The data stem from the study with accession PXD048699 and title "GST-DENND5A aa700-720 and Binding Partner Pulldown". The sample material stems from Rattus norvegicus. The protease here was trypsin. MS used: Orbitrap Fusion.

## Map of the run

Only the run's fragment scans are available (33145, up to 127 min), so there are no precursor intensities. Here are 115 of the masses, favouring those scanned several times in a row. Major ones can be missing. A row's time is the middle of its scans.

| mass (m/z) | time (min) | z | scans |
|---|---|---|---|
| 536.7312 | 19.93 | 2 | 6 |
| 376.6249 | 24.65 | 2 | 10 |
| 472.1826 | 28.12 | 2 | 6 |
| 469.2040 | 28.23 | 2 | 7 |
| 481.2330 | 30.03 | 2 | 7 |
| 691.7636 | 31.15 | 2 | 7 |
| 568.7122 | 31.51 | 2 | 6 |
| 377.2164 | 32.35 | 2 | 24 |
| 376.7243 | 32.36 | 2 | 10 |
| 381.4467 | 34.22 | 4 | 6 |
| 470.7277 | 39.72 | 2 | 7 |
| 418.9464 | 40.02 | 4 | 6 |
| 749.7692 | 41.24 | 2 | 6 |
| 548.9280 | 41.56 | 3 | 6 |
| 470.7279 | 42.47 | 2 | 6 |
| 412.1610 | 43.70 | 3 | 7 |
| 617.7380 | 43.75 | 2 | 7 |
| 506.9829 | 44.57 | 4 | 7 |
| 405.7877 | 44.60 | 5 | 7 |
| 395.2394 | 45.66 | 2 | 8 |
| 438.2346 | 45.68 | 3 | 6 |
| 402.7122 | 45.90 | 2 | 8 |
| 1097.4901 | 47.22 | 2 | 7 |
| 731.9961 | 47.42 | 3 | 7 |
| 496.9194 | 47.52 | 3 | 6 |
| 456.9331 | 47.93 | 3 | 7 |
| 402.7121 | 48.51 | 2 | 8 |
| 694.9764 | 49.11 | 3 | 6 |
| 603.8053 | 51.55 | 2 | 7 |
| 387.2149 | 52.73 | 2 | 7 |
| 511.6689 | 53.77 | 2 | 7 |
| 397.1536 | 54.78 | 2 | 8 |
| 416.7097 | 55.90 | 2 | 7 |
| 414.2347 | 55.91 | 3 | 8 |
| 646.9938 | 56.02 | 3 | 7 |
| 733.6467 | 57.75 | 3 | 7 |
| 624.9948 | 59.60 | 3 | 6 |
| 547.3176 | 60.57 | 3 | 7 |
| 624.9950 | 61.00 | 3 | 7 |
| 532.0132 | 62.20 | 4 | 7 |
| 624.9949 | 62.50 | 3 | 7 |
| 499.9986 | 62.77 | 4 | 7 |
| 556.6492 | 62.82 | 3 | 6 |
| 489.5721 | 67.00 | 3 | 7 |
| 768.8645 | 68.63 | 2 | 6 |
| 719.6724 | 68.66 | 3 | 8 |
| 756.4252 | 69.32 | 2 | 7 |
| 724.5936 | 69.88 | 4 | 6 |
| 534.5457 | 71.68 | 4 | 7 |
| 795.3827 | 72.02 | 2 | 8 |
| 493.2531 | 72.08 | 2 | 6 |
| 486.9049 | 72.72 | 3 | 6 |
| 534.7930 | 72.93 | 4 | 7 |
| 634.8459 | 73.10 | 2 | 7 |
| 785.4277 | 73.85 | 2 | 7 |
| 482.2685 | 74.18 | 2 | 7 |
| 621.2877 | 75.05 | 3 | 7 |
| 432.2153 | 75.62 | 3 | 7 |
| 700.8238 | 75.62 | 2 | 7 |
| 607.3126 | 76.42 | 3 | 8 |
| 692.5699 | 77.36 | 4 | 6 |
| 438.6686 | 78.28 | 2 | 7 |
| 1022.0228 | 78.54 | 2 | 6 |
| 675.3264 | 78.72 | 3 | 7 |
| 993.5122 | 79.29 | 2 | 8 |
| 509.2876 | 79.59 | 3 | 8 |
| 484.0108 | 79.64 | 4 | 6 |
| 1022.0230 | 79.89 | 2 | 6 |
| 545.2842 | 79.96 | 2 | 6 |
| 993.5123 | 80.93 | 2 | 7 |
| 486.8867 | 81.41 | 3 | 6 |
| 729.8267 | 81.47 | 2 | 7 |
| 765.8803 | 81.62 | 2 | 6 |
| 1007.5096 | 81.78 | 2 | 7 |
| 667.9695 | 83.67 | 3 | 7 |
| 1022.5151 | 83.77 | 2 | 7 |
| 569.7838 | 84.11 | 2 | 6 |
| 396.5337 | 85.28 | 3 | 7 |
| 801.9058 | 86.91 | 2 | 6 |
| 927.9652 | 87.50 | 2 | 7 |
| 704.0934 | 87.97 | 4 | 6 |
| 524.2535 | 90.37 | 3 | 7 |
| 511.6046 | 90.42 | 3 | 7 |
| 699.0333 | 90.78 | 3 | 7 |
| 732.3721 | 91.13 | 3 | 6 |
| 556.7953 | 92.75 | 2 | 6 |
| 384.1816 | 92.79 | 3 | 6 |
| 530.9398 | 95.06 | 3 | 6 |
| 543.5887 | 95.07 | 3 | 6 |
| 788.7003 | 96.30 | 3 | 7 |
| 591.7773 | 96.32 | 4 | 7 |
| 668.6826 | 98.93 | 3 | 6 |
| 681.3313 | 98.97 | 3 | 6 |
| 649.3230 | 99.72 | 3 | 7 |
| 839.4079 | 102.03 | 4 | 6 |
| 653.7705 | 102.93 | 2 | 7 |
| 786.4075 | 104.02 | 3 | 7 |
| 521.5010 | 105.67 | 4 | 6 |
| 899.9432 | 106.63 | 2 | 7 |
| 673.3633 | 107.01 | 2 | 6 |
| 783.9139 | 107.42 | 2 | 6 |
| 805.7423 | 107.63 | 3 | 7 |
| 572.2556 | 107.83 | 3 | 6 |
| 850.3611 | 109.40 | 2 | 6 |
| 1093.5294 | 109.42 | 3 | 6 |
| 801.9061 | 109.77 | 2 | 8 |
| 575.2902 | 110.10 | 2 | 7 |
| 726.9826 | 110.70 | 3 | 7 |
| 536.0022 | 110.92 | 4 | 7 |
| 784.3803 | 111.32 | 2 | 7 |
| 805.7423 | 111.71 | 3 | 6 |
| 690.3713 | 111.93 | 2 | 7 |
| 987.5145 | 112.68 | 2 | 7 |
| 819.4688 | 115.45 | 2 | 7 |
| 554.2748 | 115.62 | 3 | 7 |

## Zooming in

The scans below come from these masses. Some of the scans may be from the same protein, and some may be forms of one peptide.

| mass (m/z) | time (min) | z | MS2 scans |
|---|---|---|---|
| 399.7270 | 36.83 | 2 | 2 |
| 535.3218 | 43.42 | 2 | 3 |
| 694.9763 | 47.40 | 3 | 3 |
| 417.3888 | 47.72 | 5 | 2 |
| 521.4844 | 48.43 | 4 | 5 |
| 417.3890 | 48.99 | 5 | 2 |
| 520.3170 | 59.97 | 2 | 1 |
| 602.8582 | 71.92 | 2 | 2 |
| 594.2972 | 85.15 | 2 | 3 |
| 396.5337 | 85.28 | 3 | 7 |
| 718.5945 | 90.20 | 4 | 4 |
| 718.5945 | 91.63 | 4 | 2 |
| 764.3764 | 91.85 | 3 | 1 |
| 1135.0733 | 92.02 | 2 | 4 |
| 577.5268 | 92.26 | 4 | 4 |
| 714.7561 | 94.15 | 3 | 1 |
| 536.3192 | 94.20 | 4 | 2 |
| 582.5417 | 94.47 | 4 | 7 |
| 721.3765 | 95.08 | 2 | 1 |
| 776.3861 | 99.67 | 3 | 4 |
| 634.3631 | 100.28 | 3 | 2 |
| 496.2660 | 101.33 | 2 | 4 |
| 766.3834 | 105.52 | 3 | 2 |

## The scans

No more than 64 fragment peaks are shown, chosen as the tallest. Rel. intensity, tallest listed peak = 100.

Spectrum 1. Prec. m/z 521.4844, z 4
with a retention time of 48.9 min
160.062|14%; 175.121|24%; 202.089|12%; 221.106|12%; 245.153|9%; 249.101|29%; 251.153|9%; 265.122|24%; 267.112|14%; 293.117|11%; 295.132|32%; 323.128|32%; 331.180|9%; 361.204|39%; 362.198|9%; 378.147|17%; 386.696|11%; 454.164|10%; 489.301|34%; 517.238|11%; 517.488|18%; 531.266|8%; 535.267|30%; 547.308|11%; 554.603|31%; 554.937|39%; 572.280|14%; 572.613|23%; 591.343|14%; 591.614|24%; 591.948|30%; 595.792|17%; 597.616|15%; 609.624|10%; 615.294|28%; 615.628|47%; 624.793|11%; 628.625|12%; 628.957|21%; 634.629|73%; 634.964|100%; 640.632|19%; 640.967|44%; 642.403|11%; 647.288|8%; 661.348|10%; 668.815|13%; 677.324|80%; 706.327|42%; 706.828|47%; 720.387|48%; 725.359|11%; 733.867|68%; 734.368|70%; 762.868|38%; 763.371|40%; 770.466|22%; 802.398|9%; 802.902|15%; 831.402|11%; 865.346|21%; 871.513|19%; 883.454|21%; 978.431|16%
Candidates: none found

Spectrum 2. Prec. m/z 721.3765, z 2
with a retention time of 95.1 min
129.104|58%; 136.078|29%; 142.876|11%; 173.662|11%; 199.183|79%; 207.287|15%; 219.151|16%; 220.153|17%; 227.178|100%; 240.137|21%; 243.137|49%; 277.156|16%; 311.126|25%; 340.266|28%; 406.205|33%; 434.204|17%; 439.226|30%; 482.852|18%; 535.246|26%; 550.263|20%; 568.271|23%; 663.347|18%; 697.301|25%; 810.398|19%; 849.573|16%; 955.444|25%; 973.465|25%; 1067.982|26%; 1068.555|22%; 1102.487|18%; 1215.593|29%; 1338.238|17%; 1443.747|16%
Candidates: {"LLLEYLEEKYE": "99%"}
Fragment annotation: {"227.178": "b2", "199.183": "a2", "243.137": "int. LE", "406.205": "int. LEY", "439.226": "y3", "136.078": "imm Y", "1215.593": "y9", "340.266": "b3", "535.246": "int. EYLE", "697.301": "y5", "955.444": "y7-H2O", "311.126": "y2", "973.465": "y7", "568.271": "y4", "550.263": "y4-H2O", "810.398": "y6", "1102.487": "y8", "277.156": "int. YL"}

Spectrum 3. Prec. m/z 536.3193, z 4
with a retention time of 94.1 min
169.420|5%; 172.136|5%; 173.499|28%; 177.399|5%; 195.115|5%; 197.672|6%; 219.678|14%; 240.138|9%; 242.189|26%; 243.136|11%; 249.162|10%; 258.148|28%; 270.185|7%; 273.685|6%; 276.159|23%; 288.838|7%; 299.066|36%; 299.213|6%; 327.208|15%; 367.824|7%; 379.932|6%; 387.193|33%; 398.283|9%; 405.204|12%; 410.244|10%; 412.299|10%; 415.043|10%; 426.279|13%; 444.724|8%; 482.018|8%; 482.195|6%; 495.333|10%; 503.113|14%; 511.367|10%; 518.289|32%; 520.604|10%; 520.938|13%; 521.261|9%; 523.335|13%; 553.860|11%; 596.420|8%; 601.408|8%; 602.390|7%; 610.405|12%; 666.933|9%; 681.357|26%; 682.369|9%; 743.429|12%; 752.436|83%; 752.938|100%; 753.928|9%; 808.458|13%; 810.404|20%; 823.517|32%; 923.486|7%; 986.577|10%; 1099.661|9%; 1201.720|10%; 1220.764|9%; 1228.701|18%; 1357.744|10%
Candidates: {"IKGLVQPTRLLLEYLEEK": "99%"}
Fragment annotation: {"752.938": "y12(2+) iso1", "752.436": "y12(2+)", "387.193": "y3-H2O", "518.289": "y4", "258.148": "y2-H2O", "242.189": "b2", "681.357": "y5", "276.159": "y2", "810.404": "y6", "610.405": "b11(2+)", "743.429": "y12-H2O(2+)", "405.204": "y3", "553.860": "b10(2+)", "412.299": "b4", "511.367": "b5", "398.283": "int. KGLV", "601.408": "b11-H2O(2+)", "923.486": "y7", "270.185": "int. GLV", "299.213": "b3"}

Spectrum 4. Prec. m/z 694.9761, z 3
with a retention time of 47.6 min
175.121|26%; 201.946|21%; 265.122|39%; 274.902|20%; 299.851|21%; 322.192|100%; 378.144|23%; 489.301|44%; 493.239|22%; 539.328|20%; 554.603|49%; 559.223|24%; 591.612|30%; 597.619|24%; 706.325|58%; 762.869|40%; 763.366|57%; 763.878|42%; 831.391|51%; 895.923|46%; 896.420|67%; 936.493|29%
Candidates: no peptide assigned

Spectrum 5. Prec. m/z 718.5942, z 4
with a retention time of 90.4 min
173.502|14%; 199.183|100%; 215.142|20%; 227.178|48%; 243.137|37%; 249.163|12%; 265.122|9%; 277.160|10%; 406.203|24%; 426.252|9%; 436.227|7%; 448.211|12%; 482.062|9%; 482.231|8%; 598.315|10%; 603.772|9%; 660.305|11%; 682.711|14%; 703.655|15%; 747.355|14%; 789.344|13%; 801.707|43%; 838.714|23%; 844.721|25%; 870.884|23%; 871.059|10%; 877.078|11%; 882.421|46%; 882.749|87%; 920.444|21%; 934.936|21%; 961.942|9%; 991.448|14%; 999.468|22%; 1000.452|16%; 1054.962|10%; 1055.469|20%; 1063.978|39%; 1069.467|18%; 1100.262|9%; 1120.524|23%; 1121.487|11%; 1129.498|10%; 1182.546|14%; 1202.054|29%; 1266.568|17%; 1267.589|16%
Candidates: unidentified

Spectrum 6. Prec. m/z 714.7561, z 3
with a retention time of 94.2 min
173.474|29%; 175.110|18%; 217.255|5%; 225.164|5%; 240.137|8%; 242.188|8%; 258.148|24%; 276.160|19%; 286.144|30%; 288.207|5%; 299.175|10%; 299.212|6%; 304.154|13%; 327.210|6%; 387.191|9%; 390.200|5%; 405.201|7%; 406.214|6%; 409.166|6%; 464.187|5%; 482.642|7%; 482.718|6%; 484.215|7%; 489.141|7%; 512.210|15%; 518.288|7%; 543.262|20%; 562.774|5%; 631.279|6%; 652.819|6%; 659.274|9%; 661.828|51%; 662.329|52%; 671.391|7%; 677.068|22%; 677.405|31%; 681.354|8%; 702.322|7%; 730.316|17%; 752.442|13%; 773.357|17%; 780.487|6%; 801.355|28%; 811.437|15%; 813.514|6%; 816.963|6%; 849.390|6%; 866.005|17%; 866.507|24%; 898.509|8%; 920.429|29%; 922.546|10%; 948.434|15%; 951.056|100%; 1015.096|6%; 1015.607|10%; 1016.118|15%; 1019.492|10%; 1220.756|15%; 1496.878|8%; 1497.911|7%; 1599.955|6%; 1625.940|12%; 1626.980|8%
The same neutral mass as scan 3, in a different charge state and at about the same time. The peaks in common include scan 3's b2, b3, y2, y3, y4, y5 and y12(2+).
Candidates: {"IKGLVQPTRLLLEYLEEK": "90%"}
Fragment annotation: {"951.056": "y16(2+)", "677.405": "y17(3+) iso1", "258.148": "y2-H2O", "866.507": "y14(2+) iso1", "677.068": "y17(3+)", "276.160": "y2", "866.005": "y14(2+)", "752.442": "y12(2+)", "922.546": "y15(2+)", "387.191": "y3-H2O", "242.188": "b2", "681.354": "y5", "518.288": "y4", "405.201": "y3", "1015.096": "y17(2+)", "299.212": "b3", "225.164": "b2-NH3"}

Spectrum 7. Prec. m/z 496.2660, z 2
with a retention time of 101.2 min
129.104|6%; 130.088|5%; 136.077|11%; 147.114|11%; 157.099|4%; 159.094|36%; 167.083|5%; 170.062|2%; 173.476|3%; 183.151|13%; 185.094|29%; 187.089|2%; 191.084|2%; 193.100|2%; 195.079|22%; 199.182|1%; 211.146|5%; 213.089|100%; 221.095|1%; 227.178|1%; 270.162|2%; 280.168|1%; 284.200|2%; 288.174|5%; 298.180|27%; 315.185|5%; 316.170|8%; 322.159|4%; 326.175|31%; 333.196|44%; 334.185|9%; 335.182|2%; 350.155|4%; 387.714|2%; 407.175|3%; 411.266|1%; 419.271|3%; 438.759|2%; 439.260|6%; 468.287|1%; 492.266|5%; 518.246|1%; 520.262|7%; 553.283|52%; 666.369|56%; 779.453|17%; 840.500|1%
Candidates: {"[Formyl]-SPILGYWK": "85%", "S[Formyl]PILGYWK": "5%"}
The site of the modification is ambiguous.
Fragment annotation under the best match: {"213.089": "b2", "666.369": "y5", "553.283": "y4", "333.196": "y2", "159.094": "imm W", "326.175": "b3", "185.094": "a2", "298.180": "a3", "195.079": "b2-H2O", "779.453": "y6", "183.151": "int. PI-CO", "136.077": "imm Y", "147.114": "y1", "316.170": "y2-NH3", "520.262": "int. LGYW", "439.260": "b4", "129.104": "y1-H2O", "211.146": "int. PI", "130.088": "y1-NH3", "315.185": "y2-H2O", "350.155": "int. YW", "322.159": "int. YW-CO", "407.175": "int. GYW", "438.759": "y7(2+)", "193.100": "int. GY-CO", "284.200": "int. ILG", "221.095": "int. GY", "199.182": "int. IL-CO", "227.178": "int. IL", "411.266": "a4"}

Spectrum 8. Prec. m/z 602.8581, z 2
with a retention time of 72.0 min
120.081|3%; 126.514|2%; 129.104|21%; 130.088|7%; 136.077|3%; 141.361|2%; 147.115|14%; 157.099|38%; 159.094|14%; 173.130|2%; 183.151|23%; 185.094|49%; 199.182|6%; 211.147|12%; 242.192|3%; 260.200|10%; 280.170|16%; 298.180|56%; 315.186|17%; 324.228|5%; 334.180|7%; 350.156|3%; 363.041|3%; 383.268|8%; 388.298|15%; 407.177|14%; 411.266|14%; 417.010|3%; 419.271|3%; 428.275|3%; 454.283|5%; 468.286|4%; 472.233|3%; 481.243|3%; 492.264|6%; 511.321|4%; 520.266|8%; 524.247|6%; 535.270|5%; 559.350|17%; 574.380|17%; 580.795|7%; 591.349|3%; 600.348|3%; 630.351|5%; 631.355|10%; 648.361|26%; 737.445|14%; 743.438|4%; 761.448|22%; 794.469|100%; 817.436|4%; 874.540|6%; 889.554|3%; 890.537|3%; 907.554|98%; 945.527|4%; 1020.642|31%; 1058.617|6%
Candidates: {"SPILGYWKIK": "99%"}
Fragment annotation: {"794.469": "y6", "907.554": "y7", "298.180": "b3", "185.094": "b2", "157.099": "a2", "1020.642": "y8", "183.151": "int. PI-CO", "129.104": "y1-H2O", "315.186": "int. WK", "559.350": "y9(2+)", "574.380": "y4", "280.170": "b3-H2O", "388.298": "y3", "407.177": "int. GYW", "411.266": "b4", "737.445": "y5", "147.115": "y1", "159.094": "imm W", "211.147": "int. PI", "260.200": "y2", "631.355": "b6", "383.268": "a4", "520.266": "int. LGYW", "130.088": "y1-NH3", "334.180": "int. LGY", "1058.617": "b9", "454.283": "y7(2+)", "468.286": "b5", "817.436": "b7", "945.527": "b8", "428.275": "int. WKI", "890.537": "y7-NH3", "136.077": "imm Y", "242.192": "y2-H2O", "350.156": "int. YW"}

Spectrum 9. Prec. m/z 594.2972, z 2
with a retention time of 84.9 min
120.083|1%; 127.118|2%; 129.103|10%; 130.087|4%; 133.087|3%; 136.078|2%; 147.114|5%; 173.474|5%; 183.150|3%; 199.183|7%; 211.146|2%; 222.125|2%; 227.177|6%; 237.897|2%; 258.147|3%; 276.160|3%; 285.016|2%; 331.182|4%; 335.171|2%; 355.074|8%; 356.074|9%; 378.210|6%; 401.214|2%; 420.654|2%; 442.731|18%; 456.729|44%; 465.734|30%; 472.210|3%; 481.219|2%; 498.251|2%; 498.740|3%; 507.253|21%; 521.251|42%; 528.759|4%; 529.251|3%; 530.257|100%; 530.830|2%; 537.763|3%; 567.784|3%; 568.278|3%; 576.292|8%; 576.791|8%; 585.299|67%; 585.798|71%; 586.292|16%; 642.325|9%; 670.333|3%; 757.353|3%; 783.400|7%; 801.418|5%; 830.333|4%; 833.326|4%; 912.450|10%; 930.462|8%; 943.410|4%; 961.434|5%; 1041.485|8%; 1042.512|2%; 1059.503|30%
Candidates: {"LLLEYLEEK, carrying a calcium ion in place of two protons (+37.947 Da) at an undetermined site": "90%"}
Fragment annotation: {"585.798": "precursor-NH3(2+)", "585.299": "precursor-H2O(2+)", "507.253": "b4", "912.450": "b7", "129.103": "y1-H2O", "1041.485": "b8", "199.183": "a2", "783.400": "b6", "227.177": "b2", "961.434": "y7", "147.114": "y1", "943.410": "y7-H2O", "130.087": "y1-NH3", "830.333": "y6-H2O", "528.759": "y8-H2O(2+)", "537.763": "y8(2+)", "258.147": "y2-H2O", "472.210": "y7-H2O(2+)", "276.160": "y2", "529.251": "y8-NH3(2+)", "481.219": "y7(2+)", "136.078": "imm Y"}

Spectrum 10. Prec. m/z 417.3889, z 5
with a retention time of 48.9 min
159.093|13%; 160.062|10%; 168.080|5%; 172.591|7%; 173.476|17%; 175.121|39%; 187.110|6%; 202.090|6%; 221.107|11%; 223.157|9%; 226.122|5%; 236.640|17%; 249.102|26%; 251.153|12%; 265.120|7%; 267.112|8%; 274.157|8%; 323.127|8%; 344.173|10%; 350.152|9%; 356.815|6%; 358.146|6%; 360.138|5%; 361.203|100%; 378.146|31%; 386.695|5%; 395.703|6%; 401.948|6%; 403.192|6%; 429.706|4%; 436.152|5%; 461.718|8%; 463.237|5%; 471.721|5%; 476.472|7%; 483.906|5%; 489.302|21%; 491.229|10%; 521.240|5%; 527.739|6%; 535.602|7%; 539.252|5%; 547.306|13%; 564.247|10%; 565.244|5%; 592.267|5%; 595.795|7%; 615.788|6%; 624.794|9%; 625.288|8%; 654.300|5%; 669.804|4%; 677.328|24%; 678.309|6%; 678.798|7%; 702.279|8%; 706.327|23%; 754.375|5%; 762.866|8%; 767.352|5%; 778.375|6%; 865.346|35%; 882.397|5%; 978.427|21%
Candidates: {"YEEHLYERDEGDK[Carboxymethyl]WR": "35%"}
Fragment annotation: {"361.203": "y2", "175.121": "y1", "706.327": "y10(2+)", "547.306": "y3", "159.093": "imm W", "564.247": "int. YERD", "344.173": "y2-NH3", "624.794": "y9(2+)", "762.866": "y11(2+)", "274.157": "y3(2+)", "172.591": "y2-NH3(2+)", "265.120": "a2", "615.788": "y9-H2O(2+)", "654.300": "b5-H2O"}

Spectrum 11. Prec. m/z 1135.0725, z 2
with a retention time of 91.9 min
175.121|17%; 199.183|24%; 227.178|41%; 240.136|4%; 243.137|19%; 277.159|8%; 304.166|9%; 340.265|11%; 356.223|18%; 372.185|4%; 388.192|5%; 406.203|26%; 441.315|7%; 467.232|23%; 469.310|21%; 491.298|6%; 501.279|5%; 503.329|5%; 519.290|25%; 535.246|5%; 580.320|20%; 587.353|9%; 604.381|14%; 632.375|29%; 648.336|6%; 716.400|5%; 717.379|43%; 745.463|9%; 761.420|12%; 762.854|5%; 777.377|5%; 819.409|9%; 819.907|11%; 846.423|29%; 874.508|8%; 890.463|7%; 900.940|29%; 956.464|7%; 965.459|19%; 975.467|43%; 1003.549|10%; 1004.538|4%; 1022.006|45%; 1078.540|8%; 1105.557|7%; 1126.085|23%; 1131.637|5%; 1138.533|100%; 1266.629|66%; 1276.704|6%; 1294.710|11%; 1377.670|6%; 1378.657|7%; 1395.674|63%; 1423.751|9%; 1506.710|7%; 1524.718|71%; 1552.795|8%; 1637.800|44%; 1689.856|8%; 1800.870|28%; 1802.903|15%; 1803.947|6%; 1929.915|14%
Relative to scan 2, the neutral mass is about 827.39 Da heavier. Shared peaks include scan 2's b2 and b3. Moved by the same mass: scan 2's y2 to 1138.533 (y8 here), y3 to 1266.629 (y9 here), y4 to 1395.674 (y10 here), y5 to 1524.718 (y11 here), y6 to 1637.800 (y12 here).
Candidates: {"LLLEYLEEKYEEHLYER": "99%"}
Fragment annotation: {"1138.533": "y8", "1524.718": "y11", "1266.629": "y9", "1395.674": "y10", "1022.006": "y15(2+)", "1637.800": "y12", "717.379": "y5", "975.467": "y7", "227.178": "b2", "900.940": "y13(2+)", "632.375": "b5", "846.423": "y6", "1800.870": "y13", "406.203": "int. LEY", "519.290": "int. LLEY", "199.183": "a2", "1126.085": "precursor-H2O(2+)", "467.232": "y3", "469.310": "b4", "580.320": "y4", "965.459": "y14(2+)", "243.137": "int. LE", "356.223": "int. LLE", "175.121": "y1", "604.381": "a5", "1929.915": "y14", "819.907": "y12(2+) iso1", "340.265": "b3", "1294.710": "b10", "1003.549": "b8", "745.463": "b6", "819.409": "y12(2+)", "304.166": "y2", "1423.751": "b11", "1078.540": "y16(2+)", "1552.795": "b12", "874.508": "b7", "1689.856": "b13", "277.159": "int. YL", "441.315": "a4", "1506.710": "y11-H2O", "956.464": "y14-H2O(2+)", "1378.657": "y10-NH3", "1377.670": "y10-H2O", "1276.704": "b10-H2O", "1131.637": "b9", "535.246": "int. EYLE", "388.192": "int. LEY-H2O", "762.854": "y11(2+)", "372.185": "int. LEE"}

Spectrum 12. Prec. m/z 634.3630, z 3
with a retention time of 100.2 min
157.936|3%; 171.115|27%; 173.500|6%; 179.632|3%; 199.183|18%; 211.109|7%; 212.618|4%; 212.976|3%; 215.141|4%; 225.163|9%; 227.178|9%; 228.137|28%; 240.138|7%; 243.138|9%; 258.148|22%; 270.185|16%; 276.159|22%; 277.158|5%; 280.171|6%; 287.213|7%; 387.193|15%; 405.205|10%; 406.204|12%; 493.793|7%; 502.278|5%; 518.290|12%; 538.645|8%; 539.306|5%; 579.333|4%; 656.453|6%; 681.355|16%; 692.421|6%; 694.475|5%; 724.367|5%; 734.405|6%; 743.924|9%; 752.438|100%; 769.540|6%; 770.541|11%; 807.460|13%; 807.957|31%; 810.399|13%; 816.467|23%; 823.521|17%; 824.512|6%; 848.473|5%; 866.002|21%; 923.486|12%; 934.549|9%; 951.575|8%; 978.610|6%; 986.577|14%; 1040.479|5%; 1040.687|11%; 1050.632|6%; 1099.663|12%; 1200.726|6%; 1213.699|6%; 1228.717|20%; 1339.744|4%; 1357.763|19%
Relative to scan 6, the neutral mass is about 241.18 Da lighter. Shared peaks include that scan's y2, y3, y4, y5 and y14(2+).
Candidates: {"GLVQPTRLLLEYLEEK": "99%"}
Fragment annotation: {"807.957": "y13-NH3(2+)", "228.137": "int. VQ", "171.115": "b2", "816.467": "y13(2+)", "276.159": "y2", "258.148": "y2-H2O", "866.002": "y14(2+)", "199.183": "int. LL-CO", "681.355": "y5", "270.185": "b3", "387.193": "y3-H2O", "807.460": "y13-H2O(2+)", "810.399": "y6", "518.290": "y4", "406.204": "int. LEY", "923.486": "y7", "405.205": "y3", "227.178": "int. LL", "743.924": "y12-NH3(2+)", "243.138": "int. LE", "692.421": "b12(2+)", "978.610": "b9", "277.158": "int. YL", "694.475": "int. PTRLLL", "215.141": "int. LE-CO"}

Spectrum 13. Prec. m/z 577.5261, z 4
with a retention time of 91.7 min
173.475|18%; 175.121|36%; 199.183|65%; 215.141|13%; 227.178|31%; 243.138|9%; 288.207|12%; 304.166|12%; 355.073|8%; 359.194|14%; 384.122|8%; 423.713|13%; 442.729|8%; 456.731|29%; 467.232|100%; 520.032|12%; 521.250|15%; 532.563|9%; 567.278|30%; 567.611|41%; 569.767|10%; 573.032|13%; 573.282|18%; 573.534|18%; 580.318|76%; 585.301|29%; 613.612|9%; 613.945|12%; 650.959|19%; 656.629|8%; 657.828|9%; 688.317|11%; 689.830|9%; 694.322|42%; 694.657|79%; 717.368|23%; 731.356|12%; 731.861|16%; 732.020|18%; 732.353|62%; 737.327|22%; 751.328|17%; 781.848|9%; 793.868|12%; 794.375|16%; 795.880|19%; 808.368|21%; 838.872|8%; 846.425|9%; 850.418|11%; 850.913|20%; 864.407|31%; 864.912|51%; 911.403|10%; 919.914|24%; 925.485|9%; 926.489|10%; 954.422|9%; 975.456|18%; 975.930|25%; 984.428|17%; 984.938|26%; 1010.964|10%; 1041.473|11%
Compared with scan 11, the neutral mass is about 37.94 Da heavier. Shared peaks include that scan's b2, y1, y2, y3, y4, y5, y6 and y7. Shifted by that mass, divided by the ion's charge: scan 11's y13(2+) to 919.914, y14(2+) to 984.428.
Candidates: {"LLLEYLEEKYEEHLYER + a calcium ion in place of two protons (+37.947 Da) (site open)": "90%"}
Fragment annotation: {"467.232": "y3", "694.657": "y15(3+) iso1", "580.318": "y4", "199.183": "a2", "864.912": "b13(2+) iso1", "694.322": "y15(3+)", "175.121": "y1", "227.178": "b2", "864.407": "b13(2+)", "585.301": "b9(2+)", "984.938": "y14(2+) iso1", "975.930": "y14-NH3(2+)", "919.914": "y13(2+)", "717.368": "y5", "795.880": "b12(2+)", "573.534": "precursor-NH3(4+) iso1", "573.282": "precursor-NH3(4+)", "732.020": "y16(3+)", "975.456": "y7", "984.428": "y14(2+)", "731.861": "b11(2+) iso1", "359.194": "y5(2+)", "573.032": "precursor-H2O(4+)", "423.713": "y6(2+)", "215.141": "int. LE-CO", "613.945": "y13(3+) iso1", "731.356": "b11(2+)", "304.166": "y2", "911.403": "y13-NH3(2+)", "569.767": "y8(2+)", "243.138": "int. LE", "846.425": "y6", "689.830": "y10-NH3(2+)", "781.848": "y11(2+)", "657.828": "b10-H2O(2+)", "613.612": "y13(3+)", "656.629": "y14(3+)"}

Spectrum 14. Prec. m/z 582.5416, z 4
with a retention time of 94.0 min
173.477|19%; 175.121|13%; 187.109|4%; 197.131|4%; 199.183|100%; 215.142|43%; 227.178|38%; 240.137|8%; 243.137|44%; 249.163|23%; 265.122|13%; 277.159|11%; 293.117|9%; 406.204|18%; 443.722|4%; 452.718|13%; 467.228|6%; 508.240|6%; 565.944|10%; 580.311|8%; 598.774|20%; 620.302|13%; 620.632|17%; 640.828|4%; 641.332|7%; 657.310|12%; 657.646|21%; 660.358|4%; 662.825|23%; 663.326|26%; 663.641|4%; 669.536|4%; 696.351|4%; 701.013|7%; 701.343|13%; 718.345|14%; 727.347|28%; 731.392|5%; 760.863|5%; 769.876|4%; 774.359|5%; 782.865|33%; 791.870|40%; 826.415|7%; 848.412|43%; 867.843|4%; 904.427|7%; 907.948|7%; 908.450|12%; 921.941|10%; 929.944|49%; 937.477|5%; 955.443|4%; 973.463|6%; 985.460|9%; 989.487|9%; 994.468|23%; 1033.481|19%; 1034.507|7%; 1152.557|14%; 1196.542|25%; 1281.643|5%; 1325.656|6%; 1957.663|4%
Candidates: not identified

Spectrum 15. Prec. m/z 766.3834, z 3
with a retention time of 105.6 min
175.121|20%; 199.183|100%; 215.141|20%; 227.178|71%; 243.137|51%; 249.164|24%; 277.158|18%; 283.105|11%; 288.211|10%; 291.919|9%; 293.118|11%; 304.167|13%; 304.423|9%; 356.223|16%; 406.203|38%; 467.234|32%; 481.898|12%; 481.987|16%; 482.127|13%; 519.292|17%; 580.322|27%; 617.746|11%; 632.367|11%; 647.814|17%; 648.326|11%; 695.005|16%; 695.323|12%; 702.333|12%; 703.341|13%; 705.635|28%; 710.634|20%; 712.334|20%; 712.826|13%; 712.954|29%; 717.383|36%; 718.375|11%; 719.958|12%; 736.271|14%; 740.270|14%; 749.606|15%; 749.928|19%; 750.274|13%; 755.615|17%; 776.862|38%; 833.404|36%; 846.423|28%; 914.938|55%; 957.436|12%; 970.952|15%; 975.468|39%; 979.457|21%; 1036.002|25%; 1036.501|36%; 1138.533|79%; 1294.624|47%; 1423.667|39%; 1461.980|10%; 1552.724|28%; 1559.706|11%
Against scan 11, the neutral mass is about 28.00 Da heavier. Shared peaks include scan 11's b5, y1, y2, y3, y5, y6, y7 and y8. Moved by the same mass, divided by the ion's charge: that scan's y9 to 1294.624, y10 to 1423.667, y11 to 1552.724, y11(2+) to 776.862, y12(2+) to 833.404.
Candidates: {"LLLEYLEEK[Formyl]YEEHLYER": "90%"}
Fragment annotation: {"199.183": "a2", "1138.533": "y8", "227.178": "b2", "914.938": "y13(2+)", "243.137": "int. LE", "1294.624": "y9", "1423.667": "y10", "975.468": "y7", "776.862": "y11(2+)", "406.203": "int. LEY", "1036.501": "y15(2+) iso1", "833.404": "y12(2+)", "717.383": "y5", "467.234": "y3", "846.423": "y6", "1552.724": "y11", "580.322": "b9(2+)", "1036.002": "y15(2+)", "249.164": "int. YL-CO", "979.457": "y14(2+)", "215.141": "int. LE-CO", "712.334": "y10(2+)", "175.121": "y1", "277.158": "int. YL", "519.292": "int. LLEY", "647.814": "y9(2+)", "356.223": "int. LLE", "970.952": "y14-NH3(2+)", "703.341": "y10-H2O(2+)", "304.167": "y2", "632.367": "b5", "293.118": "int. EY"}

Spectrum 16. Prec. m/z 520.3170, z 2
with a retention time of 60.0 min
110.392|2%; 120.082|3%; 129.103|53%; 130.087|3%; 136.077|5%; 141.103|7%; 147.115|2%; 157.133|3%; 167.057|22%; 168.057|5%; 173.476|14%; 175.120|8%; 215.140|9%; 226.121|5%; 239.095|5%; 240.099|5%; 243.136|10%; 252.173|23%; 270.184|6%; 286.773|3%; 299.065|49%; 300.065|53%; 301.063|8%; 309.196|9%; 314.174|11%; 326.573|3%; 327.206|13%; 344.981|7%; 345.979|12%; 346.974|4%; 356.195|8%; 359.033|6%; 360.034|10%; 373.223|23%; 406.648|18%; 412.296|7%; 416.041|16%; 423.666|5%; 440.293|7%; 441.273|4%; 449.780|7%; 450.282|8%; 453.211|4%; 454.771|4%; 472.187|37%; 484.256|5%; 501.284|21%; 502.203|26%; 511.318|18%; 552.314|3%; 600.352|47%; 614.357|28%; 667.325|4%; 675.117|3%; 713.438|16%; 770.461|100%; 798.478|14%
Candidates: {"[Formyl]-IKGLVQPTR": "85%"}
Fragment annotation: {"770.461": "y7", "600.352": "y5", "373.223": "y3", "252.173": "b2-H2O", "501.284": "y4", "511.318": "precursor-H2O(2+)", "713.438": "y6", "327.206": "b3", "309.196": "b3-H2O", "450.282": "y8(2+) iso1", "356.195": "y3-NH3", "175.120": "y1", "449.780": "y8(2+)", "440.293": "b4", "412.296": "a4", "270.184": "b2", "484.256": "y4-NH3", "441.273": "y8-NH3(2+)"}

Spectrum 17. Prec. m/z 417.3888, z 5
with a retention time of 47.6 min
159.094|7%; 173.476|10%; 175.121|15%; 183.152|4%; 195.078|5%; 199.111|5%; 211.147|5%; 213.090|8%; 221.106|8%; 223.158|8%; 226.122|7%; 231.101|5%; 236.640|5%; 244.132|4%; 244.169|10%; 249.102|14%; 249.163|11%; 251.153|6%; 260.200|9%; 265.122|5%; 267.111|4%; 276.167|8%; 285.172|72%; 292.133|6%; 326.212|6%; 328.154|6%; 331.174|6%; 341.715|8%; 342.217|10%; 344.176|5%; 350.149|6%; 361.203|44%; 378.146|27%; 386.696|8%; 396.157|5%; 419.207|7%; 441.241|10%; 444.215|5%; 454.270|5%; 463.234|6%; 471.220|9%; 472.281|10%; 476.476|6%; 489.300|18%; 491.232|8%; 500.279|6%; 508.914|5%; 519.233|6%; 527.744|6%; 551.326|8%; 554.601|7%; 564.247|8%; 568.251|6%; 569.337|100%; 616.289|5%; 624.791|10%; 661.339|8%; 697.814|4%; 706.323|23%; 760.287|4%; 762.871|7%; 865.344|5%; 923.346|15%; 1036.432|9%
Candidates: none found

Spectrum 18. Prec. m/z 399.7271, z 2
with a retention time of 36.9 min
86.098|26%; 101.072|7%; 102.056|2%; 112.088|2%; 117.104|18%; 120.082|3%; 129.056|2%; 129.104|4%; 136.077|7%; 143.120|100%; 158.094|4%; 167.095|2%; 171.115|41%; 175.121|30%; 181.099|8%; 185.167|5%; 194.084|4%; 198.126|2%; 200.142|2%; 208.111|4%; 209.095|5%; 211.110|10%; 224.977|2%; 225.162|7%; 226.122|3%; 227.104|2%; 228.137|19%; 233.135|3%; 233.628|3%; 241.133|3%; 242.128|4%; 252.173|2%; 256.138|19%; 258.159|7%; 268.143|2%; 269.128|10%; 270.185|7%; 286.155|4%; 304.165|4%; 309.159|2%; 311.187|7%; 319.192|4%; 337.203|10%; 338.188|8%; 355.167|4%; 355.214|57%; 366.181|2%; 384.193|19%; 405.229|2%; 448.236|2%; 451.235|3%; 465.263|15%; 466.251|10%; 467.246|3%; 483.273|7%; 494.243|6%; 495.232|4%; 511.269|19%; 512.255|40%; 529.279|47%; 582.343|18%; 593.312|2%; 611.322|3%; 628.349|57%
Candidates: {"GLVQPT[Formyl]R": "90%"}
Fragment annotation: {"143.120": "a2", "628.349": "y5", "529.279": "y4", "171.115": "b2", "512.255": "y4-NH3", "175.121": "y1", "86.098": "imm L/I", "256.138": "y4-H2O(2+)", "228.137": "int. VQ", "384.193": "y3-NH3", "511.269": "y4-H2O", "270.185": "b3", "101.072": "imm Q", "209.095": "int. PT[Formyl]-H2O", "158.094": "y1-NH3", "304.165": "y2", "355.167": "int. QPT[Formyl]", "286.155": "y2-H2O", "611.322": "y5-NH3", "226.122": "int. QP", "112.088": "imm R-NH3", "198.126": "int. QP-CO", "252.173": "b3-H2O", "227.104": "int. PT[Formyl]", "200.142": "int. VQ-CO"}

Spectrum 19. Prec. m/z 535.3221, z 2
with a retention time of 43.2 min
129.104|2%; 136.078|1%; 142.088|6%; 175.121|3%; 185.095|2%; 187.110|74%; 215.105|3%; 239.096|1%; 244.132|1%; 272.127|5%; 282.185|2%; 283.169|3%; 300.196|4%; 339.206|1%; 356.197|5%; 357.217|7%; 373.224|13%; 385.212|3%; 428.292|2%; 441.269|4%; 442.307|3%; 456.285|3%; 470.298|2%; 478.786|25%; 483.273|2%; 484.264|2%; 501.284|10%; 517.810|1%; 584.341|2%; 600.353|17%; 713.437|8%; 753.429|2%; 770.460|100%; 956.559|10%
Compared with scan 16, the neutral mass is about 30.01 Da heavier. Recurring here: that scan's y1, y3, y4, y5, y6 and y7. Shifted by that mass: scan 16's b2 to 300.196, b3 to 357.217, b4 to 470.298.
Candidates: {"IK[Carboxymethyl]GLVQPTR": "75%"}
Fragment annotation: {"770.460": "y7", "478.786": "y8(2+)", "600.353": "y5", "373.224": "y3", "501.284": "y4", "956.559": "y8", "713.437": "y6", "357.217": "b3", "356.197": "y3-NH3", "300.196": "b2", "175.121": "y1", "283.169": "b2-NH3", "456.285": "int. K[Carboxymethyl]GLV", "442.307": "a4", "753.429": "y7-NH3", "470.298": "b4", "483.273": "y4-H2O", "282.185": "b2-H2O", "244.132": "int. K[Carboxymethyl]G", "339.206": "b3-H2O"}

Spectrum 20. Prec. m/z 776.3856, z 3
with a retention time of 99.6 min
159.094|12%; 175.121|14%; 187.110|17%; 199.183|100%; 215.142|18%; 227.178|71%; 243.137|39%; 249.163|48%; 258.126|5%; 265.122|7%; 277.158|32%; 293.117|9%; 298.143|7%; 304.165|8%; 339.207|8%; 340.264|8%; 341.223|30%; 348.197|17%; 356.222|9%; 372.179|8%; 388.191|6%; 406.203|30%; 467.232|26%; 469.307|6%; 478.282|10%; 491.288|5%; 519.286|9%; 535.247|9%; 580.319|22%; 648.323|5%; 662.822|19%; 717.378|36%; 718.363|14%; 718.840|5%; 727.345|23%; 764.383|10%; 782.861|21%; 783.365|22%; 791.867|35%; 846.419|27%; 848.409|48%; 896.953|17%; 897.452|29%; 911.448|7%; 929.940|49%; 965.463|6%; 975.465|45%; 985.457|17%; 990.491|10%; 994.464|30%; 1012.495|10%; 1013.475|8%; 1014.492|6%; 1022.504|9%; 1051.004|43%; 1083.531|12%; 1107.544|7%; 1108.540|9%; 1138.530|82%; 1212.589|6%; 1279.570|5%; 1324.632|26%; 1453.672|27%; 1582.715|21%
Against scan 11, the neutral mass is about 58.00 Da heavier. Recurring here: scan 11's y1, y2, y3, y4, y5, y6, y7 and y8. Moved by the same mass, divided by the ion's charge: scan 11's y9 to 1324.632, y10 to 1453.672, y11 to 1582.715, y11(2+) to 791.867, y12(2+) to 848.409.
Candidates: {"LLLEYLEEK[Carboxymethyl]YEEHLYER": "75%"}
Fragment annotation: {"199.183": "a2", "1138.530": "y8", "227.178": "b2", "929.940": "y13(2+)", "848.409": "y12(2+)", "249.163": "int. YL-CO", "975.465": "y7", "1051.004": "y15(2+)", "243.137": "int. LE", "717.378": "y5", "791.867": "y11(2+)", "277.158": "int. YL", "994.464": "y14(2+)", "406.203": "int. LEY", "1453.672": "y10", "846.419": "y6", "1324.632": "y9", "467.232": "y3", "727.345": "y10(2+)", "580.319": "y4", "783.365": "y11-H2O(2+) iso1", "782.861": "y11-H2O(2+)", "1582.715": "y11", "662.822": "y9(2+)", "215.142": "int. LE-CO", "985.457": "y14-H2O(2+)", "175.121": "y1", "519.286": "int. LLEY", "535.247": "int. EYLE", "293.117": "int. EY", "356.222": "int. LLE", "340.264": "b3", "304.165": "y2", "372.179": "int. LEE", "1107.544": "y16(2+)", "265.122": "int. EY-CO", "469.307": "b4", "388.191": "int. LEY-H2O"}

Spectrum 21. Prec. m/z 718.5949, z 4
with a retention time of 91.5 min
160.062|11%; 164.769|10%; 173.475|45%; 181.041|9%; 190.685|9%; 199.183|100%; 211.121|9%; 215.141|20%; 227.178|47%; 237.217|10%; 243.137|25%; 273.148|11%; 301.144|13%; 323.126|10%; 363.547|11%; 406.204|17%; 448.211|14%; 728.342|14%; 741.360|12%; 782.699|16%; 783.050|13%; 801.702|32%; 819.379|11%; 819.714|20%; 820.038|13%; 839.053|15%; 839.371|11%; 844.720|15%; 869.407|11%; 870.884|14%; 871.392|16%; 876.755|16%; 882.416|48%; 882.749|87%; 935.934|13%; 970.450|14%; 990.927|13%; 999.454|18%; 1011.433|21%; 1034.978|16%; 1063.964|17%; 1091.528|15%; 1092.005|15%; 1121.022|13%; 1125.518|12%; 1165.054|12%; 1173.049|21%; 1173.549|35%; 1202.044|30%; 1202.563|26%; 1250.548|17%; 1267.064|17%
Candidates: none found

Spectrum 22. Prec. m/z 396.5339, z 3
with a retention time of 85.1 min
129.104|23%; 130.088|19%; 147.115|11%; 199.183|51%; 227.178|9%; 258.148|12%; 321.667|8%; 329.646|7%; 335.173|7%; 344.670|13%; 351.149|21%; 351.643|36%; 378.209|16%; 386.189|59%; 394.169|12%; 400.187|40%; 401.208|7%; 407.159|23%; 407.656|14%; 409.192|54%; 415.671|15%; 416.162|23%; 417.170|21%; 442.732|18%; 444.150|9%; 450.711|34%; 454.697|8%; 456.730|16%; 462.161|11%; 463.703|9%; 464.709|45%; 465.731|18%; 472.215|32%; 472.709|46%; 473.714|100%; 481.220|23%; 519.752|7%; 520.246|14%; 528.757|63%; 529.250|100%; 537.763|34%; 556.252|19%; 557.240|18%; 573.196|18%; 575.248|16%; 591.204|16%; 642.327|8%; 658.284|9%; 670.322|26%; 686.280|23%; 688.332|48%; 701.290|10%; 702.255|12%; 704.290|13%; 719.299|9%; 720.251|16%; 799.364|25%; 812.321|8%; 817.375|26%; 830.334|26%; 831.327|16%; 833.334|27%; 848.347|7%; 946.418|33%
The same neutral mass as scan 9, in a different charge state and at about the same time. A modification may sit on another residue here, which would move the fragments between the two sites. The peaks in common include scan 9's b2, y1, y7(2+) and y8(2+).
Candidates: {"LLLEYLEEK plus a calcium ion in place of two protons (+37.947 Da), site not determined": "90%"}
Fragment annotation: {"529.250": "y8-NH3(2+)", "528.757": "y8-H2O(2+)", "199.183": "a2", "472.709": "y7-NH3(2+)", "351.643": "y5-NH3(2+)", "537.763": "y8(2+)", "472.215": "y7-H2O(2+)", "830.334": "y6-H2O", "129.104": "y1-H2O", "481.220": "y7(2+)", "416.162": "y6-NH3(2+)", "351.149": "y5-H2O(2+)", "130.088": "y1-NH3", "573.196": "int. EYLE[Cation:Ca]", "831.327": "y6-NH3", "415.671": "y6-H2O(2+)", "258.148": "y2-H2O", "147.115": "y1", "701.290": "y5-H2O", "719.299": "y5", "227.178": "b2", "444.150": "int. YLE[Cation:Ca]", "848.347": "y6"}

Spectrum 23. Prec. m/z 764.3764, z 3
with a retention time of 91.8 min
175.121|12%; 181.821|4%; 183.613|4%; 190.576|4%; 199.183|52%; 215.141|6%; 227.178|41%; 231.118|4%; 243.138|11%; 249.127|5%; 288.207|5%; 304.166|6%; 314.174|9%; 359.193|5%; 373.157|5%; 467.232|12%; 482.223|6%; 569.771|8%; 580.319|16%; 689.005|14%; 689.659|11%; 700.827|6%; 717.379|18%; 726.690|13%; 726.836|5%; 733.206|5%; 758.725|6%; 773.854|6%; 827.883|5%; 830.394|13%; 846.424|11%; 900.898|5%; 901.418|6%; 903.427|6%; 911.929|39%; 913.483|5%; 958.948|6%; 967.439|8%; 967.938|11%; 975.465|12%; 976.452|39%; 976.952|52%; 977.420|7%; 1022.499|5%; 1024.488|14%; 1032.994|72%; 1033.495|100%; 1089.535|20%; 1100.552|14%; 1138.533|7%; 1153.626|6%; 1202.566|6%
Against scan 11, this peptide measures about 21.98 Da heavier. The peaks in common include scan 11's y1, y2, y3, y4, y5, y6, y7 and y8. Moved by the same mass, divided by the ion's charge: that scan's b9 to 1153.626, y11(2+) to 773.854, y12(2+) to 830.394, y13(2+) to 911.929, y14(2+) to 976.452.
Candidates: {"LLLEYLEEKYEEHLYER plus a sodium ion in place of a proton (+21.982 Da), site not determined": "90%"}
Fragment annotation: {"1033.495": "y15(2+) iso1", "1032.994": "y15(2+)", "199.183": "a2", "976.952": "y14(2+) iso1", "227.178": "b2", "911.929": "y13(2+)", "976.452": "y14(2+)", "1089.535": "y16(2+)", "717.379": "y5", "580.319": "y4", "1024.488": "y15-NH3(2+)", "830.394": "y12(2+)", "726.690": "y16(3+)", "467.232": "y3", "175.121": "y1", "975.465": "y7", "846.424": "y6", "243.138": "int. LE", "967.938": "y14-NH3(2+)", "967.439": "y14-H2O(2+)", "569.771": "y8(2+)", "1138.533": "y8", "773.854": "y11(2+)", "304.166": "y2", "1153.626": "b9", "215.141": "int. LE-CO", "359.193": "y5(2+)"}

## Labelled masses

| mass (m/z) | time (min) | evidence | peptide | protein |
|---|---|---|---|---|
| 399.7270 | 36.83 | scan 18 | GLVQPT[Formyl]R | Glutathione S-transferase class-mu 26 kDa isozyme (P08515) |
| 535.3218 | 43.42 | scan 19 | IK[Carboxymethyl]GLVQPTR (uncertain) | Glutathione S-transferase class-mu 26 kDa isozyme (P08515), if the peptide is right |
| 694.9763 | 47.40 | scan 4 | unknown | - |
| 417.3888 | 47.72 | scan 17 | unknown | - |
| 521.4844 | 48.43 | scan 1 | unknown | - |
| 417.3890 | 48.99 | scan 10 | YEEHLYERDEGDK[Carboxymethyl]WR (only a guess) | Glutathione S-transferase class-mu 26 kDa isozyme (P08515), if the peptide is right |
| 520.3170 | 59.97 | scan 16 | [Formyl]-IKGLVQPTR | Glutathione S-transferase class-mu 26 kDa isozyme (P08515) |
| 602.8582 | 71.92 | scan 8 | SPILGYWKIK | Glutathione S-transferase class-mu 26 kDa isozyme (P08515) |
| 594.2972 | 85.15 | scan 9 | LLLEYLEEK + a calcium ion in place of two protons (+37.947 Da) (site open) | Glutathione S-transferase class-mu 26 kDa isozyme (P08515) |
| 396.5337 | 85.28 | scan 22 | LLLEYLEEK with a calcium ion in place of two protons (+37.947 Da) (unlocalised) | Glutathione S-transferase class-mu 26 kDa isozyme (P08515) |
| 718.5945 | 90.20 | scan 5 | unknown | - |
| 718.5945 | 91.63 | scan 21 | unknown | - |
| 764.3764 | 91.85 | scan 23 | LLLEYLEEKYEEHLYER with a sodium ion in place of a proton (+21.982 Da) (unlocalised) | Glutathione S-transferase class-mu 26 kDa isozyme (P08515) |
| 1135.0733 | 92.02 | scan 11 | LLLEYLEEKYEEHLYER | Glutathione S-transferase class-mu 26 kDa isozyme (P08515) |
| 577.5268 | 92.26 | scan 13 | LLLEYLEEKYEEHLYER, carrying a calcium ion in place of two protons (+37.947 Da) at an undetermined site | Glutathione S-transferase class-mu 26 kDa isozyme (P08515) |
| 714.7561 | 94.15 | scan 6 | IKGLVQPTRLLLEYLEEK | Glutathione S-transferase class-mu 26 kDa isozyme (P08515) |
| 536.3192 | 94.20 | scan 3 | IKGLVQPTRLLLEYLEEK | Glutathione S-transferase class-mu 26 kDa isozyme (P08515) |
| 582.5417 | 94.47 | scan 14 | unknown | - |
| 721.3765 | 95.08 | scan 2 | LLLEYLEEKYE | Glutathione S-transferase class-mu 26 kDa isozyme (P08515) |
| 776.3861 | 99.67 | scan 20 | LLLEYLEEK[Carboxymethyl]YEEHLYER (uncertain) | Glutathione S-transferase class-mu 26 kDa isozyme (P08515), if the peptide is right |
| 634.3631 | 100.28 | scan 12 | GLVQPTRLLLEYLEEK | Glutathione S-transferase class-mu 26 kDa isozyme (P08515) |
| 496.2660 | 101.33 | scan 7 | [Formyl]-SPILGYWK (site uncertain) | Glutathione S-transferase class-mu 26 kDa isozyme (P08515) |
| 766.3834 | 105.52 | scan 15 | LLLEYLEEK[Formyl]YEEHLYER | Glutathione S-transferase class-mu 26 kDa isozyme (P08515) |

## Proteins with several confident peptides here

- Scans 2, 3, 6, 7, 8, 9, 11, 12, 13, 15, 16, 18, 22 and 23: 9 peptides of Glutathione S-transferase class-mu 26 kDa isozyme (P08515, Schistosoma japonicum). These scans cover residues 2-35 of its 218 residues. Scans 10, 19 and 20 may belong here too.